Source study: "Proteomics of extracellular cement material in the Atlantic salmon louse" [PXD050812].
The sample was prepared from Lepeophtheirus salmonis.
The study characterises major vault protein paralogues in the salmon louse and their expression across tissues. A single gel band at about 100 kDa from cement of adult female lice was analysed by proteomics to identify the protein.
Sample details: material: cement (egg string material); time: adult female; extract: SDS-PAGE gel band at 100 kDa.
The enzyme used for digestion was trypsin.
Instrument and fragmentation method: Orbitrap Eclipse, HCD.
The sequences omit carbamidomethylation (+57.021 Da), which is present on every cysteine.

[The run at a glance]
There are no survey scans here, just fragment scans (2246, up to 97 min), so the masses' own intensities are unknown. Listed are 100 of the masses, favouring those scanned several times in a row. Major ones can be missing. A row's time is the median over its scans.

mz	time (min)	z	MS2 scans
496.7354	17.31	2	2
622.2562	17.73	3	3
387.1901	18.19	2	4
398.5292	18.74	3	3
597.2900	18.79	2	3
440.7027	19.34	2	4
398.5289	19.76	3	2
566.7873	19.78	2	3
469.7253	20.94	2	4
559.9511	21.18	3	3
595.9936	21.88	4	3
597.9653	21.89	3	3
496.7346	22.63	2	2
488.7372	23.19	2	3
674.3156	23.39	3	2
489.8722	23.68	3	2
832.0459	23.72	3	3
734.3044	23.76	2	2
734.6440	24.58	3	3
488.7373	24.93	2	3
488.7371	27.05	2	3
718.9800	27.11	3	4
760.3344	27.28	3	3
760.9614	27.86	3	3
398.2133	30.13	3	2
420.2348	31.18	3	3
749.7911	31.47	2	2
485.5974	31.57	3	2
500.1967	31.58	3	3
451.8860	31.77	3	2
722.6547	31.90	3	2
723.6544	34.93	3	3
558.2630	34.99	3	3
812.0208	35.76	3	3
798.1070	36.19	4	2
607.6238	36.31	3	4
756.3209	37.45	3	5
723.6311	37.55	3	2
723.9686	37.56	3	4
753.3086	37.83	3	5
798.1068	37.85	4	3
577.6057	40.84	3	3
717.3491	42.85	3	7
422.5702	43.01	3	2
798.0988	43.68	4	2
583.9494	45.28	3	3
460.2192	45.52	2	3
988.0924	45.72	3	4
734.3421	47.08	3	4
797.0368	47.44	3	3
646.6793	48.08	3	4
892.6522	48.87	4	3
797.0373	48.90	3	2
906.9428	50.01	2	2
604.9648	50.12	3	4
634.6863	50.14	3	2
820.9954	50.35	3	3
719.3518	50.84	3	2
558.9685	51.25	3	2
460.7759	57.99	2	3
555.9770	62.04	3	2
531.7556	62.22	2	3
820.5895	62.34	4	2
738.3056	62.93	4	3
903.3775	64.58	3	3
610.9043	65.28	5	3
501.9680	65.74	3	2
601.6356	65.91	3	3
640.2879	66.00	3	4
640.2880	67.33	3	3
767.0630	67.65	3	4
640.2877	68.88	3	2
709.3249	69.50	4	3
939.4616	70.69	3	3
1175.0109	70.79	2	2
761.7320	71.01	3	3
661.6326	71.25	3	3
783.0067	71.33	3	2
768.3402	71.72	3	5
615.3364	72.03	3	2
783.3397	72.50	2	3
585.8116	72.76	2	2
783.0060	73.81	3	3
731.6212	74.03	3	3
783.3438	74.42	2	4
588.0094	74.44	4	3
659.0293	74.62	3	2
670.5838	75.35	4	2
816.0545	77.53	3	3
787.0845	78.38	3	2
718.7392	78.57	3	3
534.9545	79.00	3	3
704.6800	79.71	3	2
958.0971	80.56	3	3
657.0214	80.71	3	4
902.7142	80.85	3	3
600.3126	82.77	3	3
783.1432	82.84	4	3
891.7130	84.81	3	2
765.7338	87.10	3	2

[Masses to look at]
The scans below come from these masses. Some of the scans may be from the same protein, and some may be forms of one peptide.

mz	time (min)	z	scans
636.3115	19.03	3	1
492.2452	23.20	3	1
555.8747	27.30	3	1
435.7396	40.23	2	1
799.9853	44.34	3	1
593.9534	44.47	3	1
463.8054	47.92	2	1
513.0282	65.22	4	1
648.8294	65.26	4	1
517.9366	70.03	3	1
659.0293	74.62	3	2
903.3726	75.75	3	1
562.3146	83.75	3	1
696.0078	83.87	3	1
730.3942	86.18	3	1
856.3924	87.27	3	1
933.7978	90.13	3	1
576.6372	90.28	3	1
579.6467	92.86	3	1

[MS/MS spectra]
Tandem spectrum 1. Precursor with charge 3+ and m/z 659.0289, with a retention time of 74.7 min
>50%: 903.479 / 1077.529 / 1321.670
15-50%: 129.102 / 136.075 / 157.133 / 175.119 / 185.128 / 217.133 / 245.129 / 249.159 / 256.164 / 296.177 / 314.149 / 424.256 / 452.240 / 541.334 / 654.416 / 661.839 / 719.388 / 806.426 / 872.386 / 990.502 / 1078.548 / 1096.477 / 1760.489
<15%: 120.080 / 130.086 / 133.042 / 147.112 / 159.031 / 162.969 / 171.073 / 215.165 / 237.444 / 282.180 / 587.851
Annotation:
147.112	y1 +K
719.388	y6
806.426	y7 +S
903.479	y8 +P
452.240	y8²⁺
990.502	y9 +S
1077.529	y10 +S
1321.670	y12 +PF
185.128	b2 +IA
256.164	b3 +A
541.334	b6 +VSV
654.416	b7 +L
129.102	y1-H2O
130.086	y1-NH3
424.256	b5-H2O
157.133	a2
217.133	int. PF-CO
245.129	int. PF
120.080	F immonium
Proposed peptides:
* IAAVSVLPFSSPSTTELQK | 99%
Protein: Uncharacterized protein (A0A0K2UPJ9)

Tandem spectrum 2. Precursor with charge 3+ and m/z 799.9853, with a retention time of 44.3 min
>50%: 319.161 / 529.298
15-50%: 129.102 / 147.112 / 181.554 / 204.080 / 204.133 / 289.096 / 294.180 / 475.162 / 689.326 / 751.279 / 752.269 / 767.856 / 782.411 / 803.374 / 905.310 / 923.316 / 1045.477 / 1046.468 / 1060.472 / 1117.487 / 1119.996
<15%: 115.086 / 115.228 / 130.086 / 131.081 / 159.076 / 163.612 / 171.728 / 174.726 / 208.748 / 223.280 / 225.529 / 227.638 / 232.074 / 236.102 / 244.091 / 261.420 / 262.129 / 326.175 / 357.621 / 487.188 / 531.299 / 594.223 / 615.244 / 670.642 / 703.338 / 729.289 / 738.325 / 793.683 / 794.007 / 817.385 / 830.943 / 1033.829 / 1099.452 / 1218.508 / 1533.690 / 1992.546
Annotation: no assignments
Proposed peptides: not identified

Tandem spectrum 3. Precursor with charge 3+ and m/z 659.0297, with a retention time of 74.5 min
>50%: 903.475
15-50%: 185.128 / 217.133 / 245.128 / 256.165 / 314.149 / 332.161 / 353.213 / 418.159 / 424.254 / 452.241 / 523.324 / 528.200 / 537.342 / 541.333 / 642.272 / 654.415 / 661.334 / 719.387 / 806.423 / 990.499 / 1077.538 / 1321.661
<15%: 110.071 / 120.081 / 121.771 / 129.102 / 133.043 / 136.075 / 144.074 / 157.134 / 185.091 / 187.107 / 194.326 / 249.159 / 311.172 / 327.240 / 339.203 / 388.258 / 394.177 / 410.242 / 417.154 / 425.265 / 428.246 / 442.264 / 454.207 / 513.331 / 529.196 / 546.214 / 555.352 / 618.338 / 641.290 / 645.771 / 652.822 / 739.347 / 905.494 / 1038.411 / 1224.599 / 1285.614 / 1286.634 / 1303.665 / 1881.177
The same precursor as scan 1 and at about the same time. Shared peaks include that scan's b7, y6, y7, y8, y8²⁺, y9, y10 and y12.
Annotation:
388.258	y3 +LQK
618.338	y5 +TE
719.387	y6 +T
806.423	y7 +S
903.475	y8 +P
452.241	y8²⁺
990.499	y9 +S
1077.538	y10 +S
1224.599	y11 +F
1321.661	y12 +P
661.334	y12²⁺
185.128	b2 +IA
256.165	b3 +A
442.264	b5 +VS
541.333	b6 +V
654.415	b7 +L
129.102	y1-H2O
652.822	y12-NH3²⁺
424.254	b5-H2O
523.324	b6-H2O
157.134	a2
185.091	int. SP
187.107	int. VS
217.133	int. PF-CO
245.128	int. PF
314.149	int. PFS-H2O
332.161	int. PFS
120.081	F immonium
Proposed peptides:
* IAAVSVLPFSSPSTTELQK | 99%
Protein: Uncharacterized protein (A0A0K2UPJ9)

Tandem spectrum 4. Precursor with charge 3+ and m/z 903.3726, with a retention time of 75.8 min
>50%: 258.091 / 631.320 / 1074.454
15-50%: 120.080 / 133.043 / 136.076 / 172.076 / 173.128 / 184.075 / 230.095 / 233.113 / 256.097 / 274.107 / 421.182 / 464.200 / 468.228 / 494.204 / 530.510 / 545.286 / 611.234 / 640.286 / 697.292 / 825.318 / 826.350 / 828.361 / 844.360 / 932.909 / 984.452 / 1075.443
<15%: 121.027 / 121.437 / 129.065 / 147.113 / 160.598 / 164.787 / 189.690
Annotation: no assignments
Proposed peptides: not identified

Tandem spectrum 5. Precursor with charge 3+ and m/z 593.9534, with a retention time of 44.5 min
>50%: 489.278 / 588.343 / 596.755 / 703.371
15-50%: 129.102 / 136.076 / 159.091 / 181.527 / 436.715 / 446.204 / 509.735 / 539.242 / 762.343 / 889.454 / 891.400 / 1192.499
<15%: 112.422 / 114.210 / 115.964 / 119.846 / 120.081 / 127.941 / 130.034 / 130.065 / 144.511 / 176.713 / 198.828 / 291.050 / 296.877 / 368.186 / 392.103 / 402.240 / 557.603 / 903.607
Annotation:
402.240	y3 +NIR
489.278	y4 +S
588.343	y5 +V
703.371	y6 +D
889.454	y7 +W
762.343	b6
891.400	b7 +E
446.204	b7²⁺
539.242	b8²⁺ +W
1192.499	b9 +D
596.755	b9²⁺
436.715	y7-NH3²⁺
120.081	F immonium
136.076	Y immonium
159.091	W immonium
Proposed peptides:
* YKEHGFEWDVSNIR | 90%
Protein: Uncharacterized protein (A0A0K2UPJ9)

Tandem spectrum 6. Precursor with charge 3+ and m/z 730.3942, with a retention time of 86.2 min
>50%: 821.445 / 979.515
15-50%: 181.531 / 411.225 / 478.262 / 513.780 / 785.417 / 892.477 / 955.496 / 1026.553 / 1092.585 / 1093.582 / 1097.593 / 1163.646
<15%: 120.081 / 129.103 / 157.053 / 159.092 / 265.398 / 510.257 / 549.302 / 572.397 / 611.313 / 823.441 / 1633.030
Annotation:
510.257	y4
611.313	y5 +T
821.445	y7 +PL
411.225	y7²⁺
892.477	y8 +A
979.515	y9 +S
1092.585	y10 +L
1163.646	y11 +A
785.417	b7
955.496	b9 +LG
478.262	b9²⁺
1026.553	b10 +A
513.780	b10²⁺
1097.593	b11 +A
549.302	b11²⁺
129.103	y1-H2O
120.081	F immonium
1093.582	y10+i
Proposed peptides:
* ELKGEDLLGAALSAPLTSFEK | 90%
Protein: leucine--tRNA ligase (LARS, A0A0K2SXG3)

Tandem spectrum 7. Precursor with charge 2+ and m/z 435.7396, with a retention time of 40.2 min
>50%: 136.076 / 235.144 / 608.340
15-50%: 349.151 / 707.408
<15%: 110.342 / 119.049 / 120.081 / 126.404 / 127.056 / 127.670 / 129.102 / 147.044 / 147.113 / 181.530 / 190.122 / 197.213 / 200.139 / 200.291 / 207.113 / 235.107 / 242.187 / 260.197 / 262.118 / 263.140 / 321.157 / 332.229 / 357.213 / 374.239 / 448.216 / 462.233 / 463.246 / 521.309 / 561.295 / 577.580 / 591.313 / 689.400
Annotation:
147.113	y1 +K
260.197	y2 +L
374.239	y3 +N
521.309	y4 +F
608.340	y5 +S
707.408	y6 +V
263.140	b2 +YV
129.102	y1-H2O
242.187	y2-H2O
357.213	y3-NH3
591.313	y5-NH3
689.400	y6-H2O
235.144	a2
207.113	int. SF-CO
235.107	int. SF
262.118	int. FN
349.151	int. SFN
448.216	int. VSFN
462.233	int. SFNL
120.081	F immonium
136.076	Y immonium
Proposed peptides:
* YVSFNLK | 99%
Protein: Uncharacterized protein (A0A0K2UPJ9)

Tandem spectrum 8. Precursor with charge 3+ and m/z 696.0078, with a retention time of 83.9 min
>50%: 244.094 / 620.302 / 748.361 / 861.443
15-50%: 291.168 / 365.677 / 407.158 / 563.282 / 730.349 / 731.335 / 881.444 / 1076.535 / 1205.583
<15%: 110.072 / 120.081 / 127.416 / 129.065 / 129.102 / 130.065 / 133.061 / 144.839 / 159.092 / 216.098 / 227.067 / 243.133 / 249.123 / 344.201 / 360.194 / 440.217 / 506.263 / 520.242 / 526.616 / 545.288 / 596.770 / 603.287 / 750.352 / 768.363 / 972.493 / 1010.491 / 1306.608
Annotation:
291.168	y3 +GSK
506.263	y5 +SQ
563.282	y6 +G
620.302	y7 +G
748.361	y8 +Q
861.443	y9 +I
1076.535	y11 +SQ
1205.583	y12 +E
603.287	y12²⁺
244.094	b2 +DQ
407.158	b3 +Y
520.242	b4 +I
768.363	b6 +TF
881.444	b7 +L
1010.491	b8 +E
129.102	y1-H2O
730.349	y8-H2O
731.335	y8-NH3
365.677	y8-H2O²⁺
227.067	b2-NH3
750.352	b6-H2O
216.098	a2
243.133	int. LE
249.123	int. TF
120.081	F immonium
Proposed peptides:
* DQYITFLESQIQGGSQGSK | 99%
Protein: Uncharacterized protein (A0A0K2UPJ9)

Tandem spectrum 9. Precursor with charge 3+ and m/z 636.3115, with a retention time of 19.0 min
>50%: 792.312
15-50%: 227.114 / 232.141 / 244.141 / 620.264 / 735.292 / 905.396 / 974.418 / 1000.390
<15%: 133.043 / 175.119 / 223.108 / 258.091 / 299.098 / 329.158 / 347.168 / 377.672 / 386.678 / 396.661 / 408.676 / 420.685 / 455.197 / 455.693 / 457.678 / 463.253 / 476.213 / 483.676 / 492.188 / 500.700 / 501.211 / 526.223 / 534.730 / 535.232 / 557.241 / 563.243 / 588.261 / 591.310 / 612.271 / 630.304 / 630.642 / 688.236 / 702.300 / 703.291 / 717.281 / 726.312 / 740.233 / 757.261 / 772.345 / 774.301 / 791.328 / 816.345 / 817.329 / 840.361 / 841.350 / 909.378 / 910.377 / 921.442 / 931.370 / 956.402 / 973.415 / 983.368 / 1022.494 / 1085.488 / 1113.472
Annotation:
463.253	y4
591.310	y5 +Q
921.442	y8 +GCI
1022.494	y9 +T
329.158	b5²⁺
772.345	b6 +D
386.678	b6²⁺
377.672	b6-H2O²⁺
630.304	prec-H2O³⁺
630.642	prec-NH3³⁺
133.043	C(cam) immonium
Proposed peptides:
* EHRPHDITGCIQSQTK | 90%
Protein: Uncharacterized protein (A0A0K2UPJ9)

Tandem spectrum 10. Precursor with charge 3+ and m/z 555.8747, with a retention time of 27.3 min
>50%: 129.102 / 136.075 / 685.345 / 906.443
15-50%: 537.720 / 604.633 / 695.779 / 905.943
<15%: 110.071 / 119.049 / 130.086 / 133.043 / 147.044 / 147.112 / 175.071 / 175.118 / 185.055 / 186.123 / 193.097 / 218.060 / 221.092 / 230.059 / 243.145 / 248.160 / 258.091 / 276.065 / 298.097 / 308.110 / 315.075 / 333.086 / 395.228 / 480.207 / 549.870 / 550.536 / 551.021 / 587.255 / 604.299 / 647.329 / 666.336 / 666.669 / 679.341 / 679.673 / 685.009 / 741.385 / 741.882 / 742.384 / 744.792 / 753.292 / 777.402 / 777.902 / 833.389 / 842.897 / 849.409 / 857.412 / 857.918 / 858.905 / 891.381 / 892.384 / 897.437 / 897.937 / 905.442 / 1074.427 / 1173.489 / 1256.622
Annotation: no assignments
Proposed peptides: no peptide assigned

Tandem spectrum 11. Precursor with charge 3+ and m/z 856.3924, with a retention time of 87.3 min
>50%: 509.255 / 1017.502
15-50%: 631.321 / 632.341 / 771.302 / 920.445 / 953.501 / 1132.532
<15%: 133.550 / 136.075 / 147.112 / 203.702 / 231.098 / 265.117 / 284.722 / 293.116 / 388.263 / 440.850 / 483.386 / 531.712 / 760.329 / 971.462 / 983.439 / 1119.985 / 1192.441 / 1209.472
Annotation:
147.112	y1 +K
632.341	y5
920.445	y8 +SSN
1017.502	y9 +P
509.255	y9²⁺
1132.532	y10 +D
293.116	b2 +YE
1209.472	b9
953.501	y9-CH4SO
1192.441	b9-NH3
265.117	a2
231.098	int. TE
136.075	Y immonium
Proposed peptides:
* YEDFNFYTEILDPSSNPM(+15.99)IQK | 90%
Protein: Uncharacterized protein (A0A0K2TLD0)

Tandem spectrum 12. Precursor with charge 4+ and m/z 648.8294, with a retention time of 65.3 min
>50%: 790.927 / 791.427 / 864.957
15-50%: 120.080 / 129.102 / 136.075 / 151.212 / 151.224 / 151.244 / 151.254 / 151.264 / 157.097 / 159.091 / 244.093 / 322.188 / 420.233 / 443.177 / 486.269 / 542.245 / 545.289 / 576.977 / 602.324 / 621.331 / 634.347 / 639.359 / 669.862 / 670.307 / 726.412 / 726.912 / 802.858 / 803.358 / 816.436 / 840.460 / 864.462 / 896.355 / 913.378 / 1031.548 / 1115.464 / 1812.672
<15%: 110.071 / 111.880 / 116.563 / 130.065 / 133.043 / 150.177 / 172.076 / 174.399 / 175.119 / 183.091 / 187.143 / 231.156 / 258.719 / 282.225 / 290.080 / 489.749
Annotation:
639.359	y5
1031.548	y8 +YTK
634.347	y10²⁺ +HV
669.862	y11²⁺ +A
726.412	y12²⁺ +L
790.927	y13²⁺ +E
840.460	y14²⁺ +V
443.177	b4
542.245	b5 +V
670.307	b6 +Q
913.378	b8 +NE
129.102	y1-H2O
621.331	y5-H2O
896.355	b8-NH3
157.097	a2
322.188	int. LAH
110.071	H immonium
120.080	F immonium
136.075	Y immonium
726.912	y12²⁺+i
791.427	y13²⁺+i
Proposed peptides:
* SPEEVQNEVELAHVYTKPFTFK | 90%
Protein: Uncharacterized protein (A0A0K2UPJ9)

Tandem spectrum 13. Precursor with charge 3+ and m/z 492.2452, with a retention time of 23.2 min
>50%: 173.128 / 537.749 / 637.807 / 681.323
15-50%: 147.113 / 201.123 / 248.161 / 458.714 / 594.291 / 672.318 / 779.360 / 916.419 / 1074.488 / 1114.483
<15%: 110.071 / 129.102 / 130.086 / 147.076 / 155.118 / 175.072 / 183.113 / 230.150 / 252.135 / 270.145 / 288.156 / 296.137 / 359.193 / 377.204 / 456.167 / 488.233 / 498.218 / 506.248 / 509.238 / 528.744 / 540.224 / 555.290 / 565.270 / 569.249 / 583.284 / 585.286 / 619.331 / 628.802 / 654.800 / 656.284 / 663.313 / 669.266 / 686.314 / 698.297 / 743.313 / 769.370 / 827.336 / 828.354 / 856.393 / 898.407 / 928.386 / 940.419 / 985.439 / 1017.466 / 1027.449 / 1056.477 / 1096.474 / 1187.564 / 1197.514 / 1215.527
Annotation:
147.113	y1 +K
248.161	y2 +T
377.204	y3 +E
506.248	y4 +E
619.331	y5 +I
779.360	y6 +C
916.419	y7 +H
458.714	y7²⁺
1017.466	y8 +T
509.238	y8²⁺
1074.488	y9 +G
537.749	y9²⁺
1187.564	y10 +I
594.291	y10²⁺
637.807	y11²⁺ +S
681.323	y12²⁺ +S
201.123	b2 +IS
288.156	b3 +S
856.393	b8
129.102	y1-H2O
130.086	y1-NH3
230.150	y2-H2O
359.193	y3-H2O
488.233	y4-H2O
898.407	y7-H2O
1056.477	y9-H2O
528.744	y9-H2O²⁺
585.286	y10-H2O²⁺
628.802	y11-H2O²⁺
672.318	y12-H2O²⁺
183.113	b2-H2O
270.145	b3-H2O
173.128	a2
147.076	int. SS-CO
175.072	int. SS
296.137	int. GTH
456.167	int. GTHC
540.224	int. HCIE
110.071	H immonium
Proposed peptides:
* ISSIGTHCIEETK | 99%
Protein: Uncharacterized protein (A0A0K2TLD0)

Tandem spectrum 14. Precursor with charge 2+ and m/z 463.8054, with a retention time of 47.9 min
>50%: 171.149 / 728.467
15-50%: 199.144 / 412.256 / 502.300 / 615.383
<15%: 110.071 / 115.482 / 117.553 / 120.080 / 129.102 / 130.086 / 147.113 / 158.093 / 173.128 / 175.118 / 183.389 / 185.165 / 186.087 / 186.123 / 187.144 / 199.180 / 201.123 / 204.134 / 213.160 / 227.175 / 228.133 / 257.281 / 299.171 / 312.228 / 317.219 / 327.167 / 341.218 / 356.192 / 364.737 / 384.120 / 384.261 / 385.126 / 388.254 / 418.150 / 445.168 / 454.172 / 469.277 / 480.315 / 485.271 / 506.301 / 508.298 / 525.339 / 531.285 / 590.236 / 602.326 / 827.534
Annotation:
147.113	y1 +K
204.134	y2 +G
317.219	y3 +L
388.254	y4 +A
502.300	y5 +N
615.383	y6 +I
728.467	y7 +L
364.737	y7²⁺
827.534	y8 +V
199.144	b2 +VV
312.228	b3 +L
129.102	y1-H2O
130.086	y1-NH3
186.123	y2-H2O
485.271	y5-NH3
171.149	a2
158.093	int. NA-CO
185.165	int. VL-CO
186.087	int. NA
199.180	int. LI-CO
213.160	int. VL
227.175	int. LI
228.133	int. IN
299.171	int. INA
341.218	int. LIN
356.192	int. NALG
412.256	int. LINA
Proposed peptides:
* VVLINALGK | 99%
Protein: Uncharacterized protein (A0A0K2UPJ9)

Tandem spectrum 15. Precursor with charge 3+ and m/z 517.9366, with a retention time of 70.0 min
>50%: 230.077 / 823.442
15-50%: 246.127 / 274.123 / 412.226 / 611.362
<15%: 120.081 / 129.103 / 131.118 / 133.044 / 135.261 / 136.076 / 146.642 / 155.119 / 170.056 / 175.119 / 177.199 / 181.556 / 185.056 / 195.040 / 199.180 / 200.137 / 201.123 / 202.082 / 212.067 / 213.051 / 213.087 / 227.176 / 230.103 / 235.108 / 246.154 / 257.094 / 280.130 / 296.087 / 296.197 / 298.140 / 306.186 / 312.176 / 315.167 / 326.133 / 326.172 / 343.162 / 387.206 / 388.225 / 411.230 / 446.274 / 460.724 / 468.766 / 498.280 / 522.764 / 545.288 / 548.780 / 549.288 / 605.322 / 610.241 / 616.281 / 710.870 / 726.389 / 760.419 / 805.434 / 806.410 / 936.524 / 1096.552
Annotation:
175.119	y1 +R
312.176	y2 +H
498.280	y4 +SV
611.362	y5 +L
306.186	y5²⁺
726.389	y6 +D
823.442	y7 +P
412.226	y7²⁺
936.524	y8 +I
468.766	y8²⁺
1096.552	y9 +C
548.780	y9²⁺
605.322	y10²⁺ +L
230.077	b2 +DN
343.162	b3 +I
616.281	b5 +LC
805.434	y7-H2O
806.410	y7-NH3
212.067	b2-H2O
213.051	b2-NH3
326.133	b3-NH3
202.082	a2
315.167	a3
199.180	int. IL-CO
201.123	int. LS
213.087	int. PD
227.176	int. IL
246.127	int. LC-CO
274.123	int. LC
326.172	int. IPD
387.206	int. ILC
133.044	C(cam) immonium
Proposed peptides:
* DNILCIPDLSVHR | 99%
Protein: Uncharacterized protein (A0A0K2TLD0)

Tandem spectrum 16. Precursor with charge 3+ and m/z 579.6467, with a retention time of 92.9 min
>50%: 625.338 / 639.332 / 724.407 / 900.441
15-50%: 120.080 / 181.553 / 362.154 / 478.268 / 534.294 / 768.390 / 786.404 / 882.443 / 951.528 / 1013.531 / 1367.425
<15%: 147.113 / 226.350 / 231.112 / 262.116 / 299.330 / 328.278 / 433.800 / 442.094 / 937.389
Annotation:
147.113	y1 +K
478.268	y4 +TMV
625.338	y5 +F
724.407	y6 +V
951.528	y8 +NL
639.332	b6
786.404	b7 +F
900.441	b8 +N
1013.531	b9 +L
768.390	b7-H2O
882.443	b8-H2O
262.116	int. FN
120.080	F immonium
Proposed peptides:
* TPTPELFNLVFTMVK | 98%
Protein: Uncharacterized protein (A0A0K2UPJ9)

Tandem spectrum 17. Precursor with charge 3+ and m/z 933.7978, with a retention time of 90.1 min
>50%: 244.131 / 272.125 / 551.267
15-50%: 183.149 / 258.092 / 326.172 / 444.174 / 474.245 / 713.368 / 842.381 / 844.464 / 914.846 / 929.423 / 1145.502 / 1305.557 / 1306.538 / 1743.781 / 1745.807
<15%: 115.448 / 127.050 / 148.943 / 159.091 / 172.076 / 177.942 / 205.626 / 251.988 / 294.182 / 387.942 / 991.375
Annotation:
294.182	y2 +FK
551.267	y4 +PC
929.423	y7 +SYQ
1145.502	y9 +SE
1743.781	y14
844.464	b8
713.368	b7-H2O
326.172	int. PID
Proposed peptides:
* TCIGVTVLVIPIDICSESYQPCFK | 90%
Protein: Uncharacterized protein (A0A0K2TLD0)

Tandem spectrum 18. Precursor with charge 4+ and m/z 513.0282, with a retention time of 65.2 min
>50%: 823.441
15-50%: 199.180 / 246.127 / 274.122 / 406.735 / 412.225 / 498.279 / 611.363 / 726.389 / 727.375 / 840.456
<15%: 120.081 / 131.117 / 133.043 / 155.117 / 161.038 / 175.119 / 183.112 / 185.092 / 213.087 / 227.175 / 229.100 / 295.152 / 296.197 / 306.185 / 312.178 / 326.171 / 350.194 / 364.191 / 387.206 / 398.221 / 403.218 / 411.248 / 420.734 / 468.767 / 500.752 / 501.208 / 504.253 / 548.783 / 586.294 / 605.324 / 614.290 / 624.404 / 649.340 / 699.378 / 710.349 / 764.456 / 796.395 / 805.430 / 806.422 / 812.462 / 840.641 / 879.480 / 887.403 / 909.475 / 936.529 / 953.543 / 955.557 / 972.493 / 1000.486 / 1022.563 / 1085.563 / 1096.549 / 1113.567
Compared with scan 15, the neutral mass is about 497.30 Da heavier. Recurring here: scan 15's y6, y7, y7²⁺, y8, y8²⁺, y9, y9²⁺ and y10²⁺. Shifted by that mass: scan 15's b2 to 727.375 (b6 here), b3 to 840.456 (b7 here), b5 to 1113.567 (b9 here).
Annotation:
175.119	y1 +R
312.178	y2 +H
411.248	y3 +V
498.279	y4 +S
611.363	y5 +L
306.185	y5²⁺
726.389	y6 +D
823.441	y7 +P
412.225	y7²⁺
936.529	y8 +I
468.767	y8²⁺
1096.549	y9 +C
548.783	y9²⁺
605.324	y10²⁺ +L
227.175	b2 +LI
727.375	b6
364.191	b6²⁺
840.456	b7 +I
420.734	b7²⁺
953.543	b8 +L
1113.567	b9 +C
295.152	y2-NH3
805.430	y7-H2O
806.422	y7-NH3
403.218	y7-H2O²⁺
710.349	b6-NH3
199.180	a2
699.378	a6
812.462	a7
185.092	int. PD-CO
213.087	int. PD
246.127	int. LC-CO
274.122	int. LC
326.171	int. IPD
387.206	int. ILC
501.208	int. DRDN
133.043	C(cam) immonium
Proposed peptides:
* LIDRDNILCIPDLSVHR | 99%
Protein: Uncharacterized protein (A0A0K2TLD0)

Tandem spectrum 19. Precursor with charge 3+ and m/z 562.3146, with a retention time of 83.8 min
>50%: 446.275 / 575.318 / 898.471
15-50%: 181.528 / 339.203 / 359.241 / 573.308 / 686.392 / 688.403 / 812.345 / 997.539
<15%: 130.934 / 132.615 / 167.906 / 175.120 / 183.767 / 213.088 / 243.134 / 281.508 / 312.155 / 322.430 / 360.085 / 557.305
Annotation:
175.120	y1 +R
359.241	y3 +AL
446.275	y4 +S
575.318	y5 +E
688.403	y6 +L
686.392	b6
898.471	b8 +PD
997.539	b9 +V
557.305	y5-H2O
213.088	int. PD
243.134	int. LE
312.155	int. PDV
339.203	int. PIQ
573.308	int. PIQYA
Proposed peptides:
* IPIQYAPDVLESALR | 99%
Protein: Uncharacterized protein (A0A0K2UPJ9)

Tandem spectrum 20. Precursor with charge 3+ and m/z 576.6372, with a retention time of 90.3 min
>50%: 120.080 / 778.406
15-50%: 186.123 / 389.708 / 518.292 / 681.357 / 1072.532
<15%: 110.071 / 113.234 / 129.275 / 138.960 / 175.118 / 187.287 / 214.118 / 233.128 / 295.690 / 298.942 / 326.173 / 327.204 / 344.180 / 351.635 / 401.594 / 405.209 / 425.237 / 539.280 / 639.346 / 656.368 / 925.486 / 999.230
Annotation:
175.118	y1 +R
405.209	y3 +TE
518.292	y4 +L
681.357	y5 +Y
778.406	y6 +P
389.708	y6²⁺
925.486	y7 +F
1072.532	y8 +F
214.118	b2 +NV
327.204	b3 +L
656.368	b6 +ETV
539.280	b5-H2O
186.123	a2
326.173	int. LET-H2O
344.180	int. LET
120.080	F immonium
Proposed peptides:
* NVLETVFFPYLTER | 99%
Protein: Uncharacterized protein (A0A0K2UPJ9)

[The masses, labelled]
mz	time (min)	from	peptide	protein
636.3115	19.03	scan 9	EHRPHDITGCIQSQTK	Uncharacterized protein (A0A0K2UPJ9)
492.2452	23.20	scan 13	ISSIGTHCIEETK	Uncharacterized protein (A0A0K2TLD0)
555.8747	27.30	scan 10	unassigned	-
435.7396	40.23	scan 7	YVSFNLK	Uncharacterized protein (A0A0K2UPJ9)
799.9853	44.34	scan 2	unassigned	-
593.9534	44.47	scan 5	YKEHGFEWDVSNIR	Uncharacterized protein (A0A0K2UPJ9)
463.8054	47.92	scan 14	VVLINALGK	Uncharacterized protein (A0A0K2UPJ9)
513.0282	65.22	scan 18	LIDRDNILCIPDLSVHR	Uncharacterized protein (A0A0K2TLD0)
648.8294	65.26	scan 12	SPEEVQNEVELAHVYTKPFTFK	Uncharacterized protein (A0A0K2UPJ9)
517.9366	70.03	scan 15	DNILCIPDLSVHR	Uncharacterized protein (A0A0K2TLD0)
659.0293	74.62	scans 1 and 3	IAAVSVLPFSSPSTTELQK	Uncharacterized protein (A0A0K2UPJ9)
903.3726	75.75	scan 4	unassigned	-
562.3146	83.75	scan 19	IPIQYAPDVLESALR	Uncharacterized protein (A0A0K2UPJ9)
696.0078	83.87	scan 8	DQYITFLESQIQGGSQGSK	Uncharacterized protein (A0A0K2UPJ9)
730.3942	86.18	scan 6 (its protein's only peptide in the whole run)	ELKGEDLLGAALSAPLTSFEK	LARS (rests on one peptide)
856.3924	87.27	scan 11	YEDFNFYTEILDPSSNPM(+15.99)IQK	Uncharacterized protein (A0A0K2TLD0)
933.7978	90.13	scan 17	TCIGVTVLVIPIDICSESYQPCFK	Uncharacterized protein (A0A0K2TLD0)
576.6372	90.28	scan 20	NVLETVFFPYLTER	Uncharacterized protein (A0A0K2UPJ9)
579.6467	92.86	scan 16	TPTPELFNLVFTMVK	Uncharacterized protein (A0A0K2UPJ9)

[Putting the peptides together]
- Scans 1, 3, 5, 7, 8, 9, 12, 14, 16, 19 and 20: 10 peptides of Uncharacterized protein (A0A0K2UPJ9). These scans cover residues 533-547, 551-565, 618-636, 640-648, 710-728, 1050-1071, 1152-1158, 1207-1222, 1492-1505 and 1538-1551 of its 1965 residues.
- Scans 11, 13, 15, 17 and 18: 5 peptides of Uncharacterized protein (A0A0K2TLD0). These scans cover residues 94-168 of its 261 residues.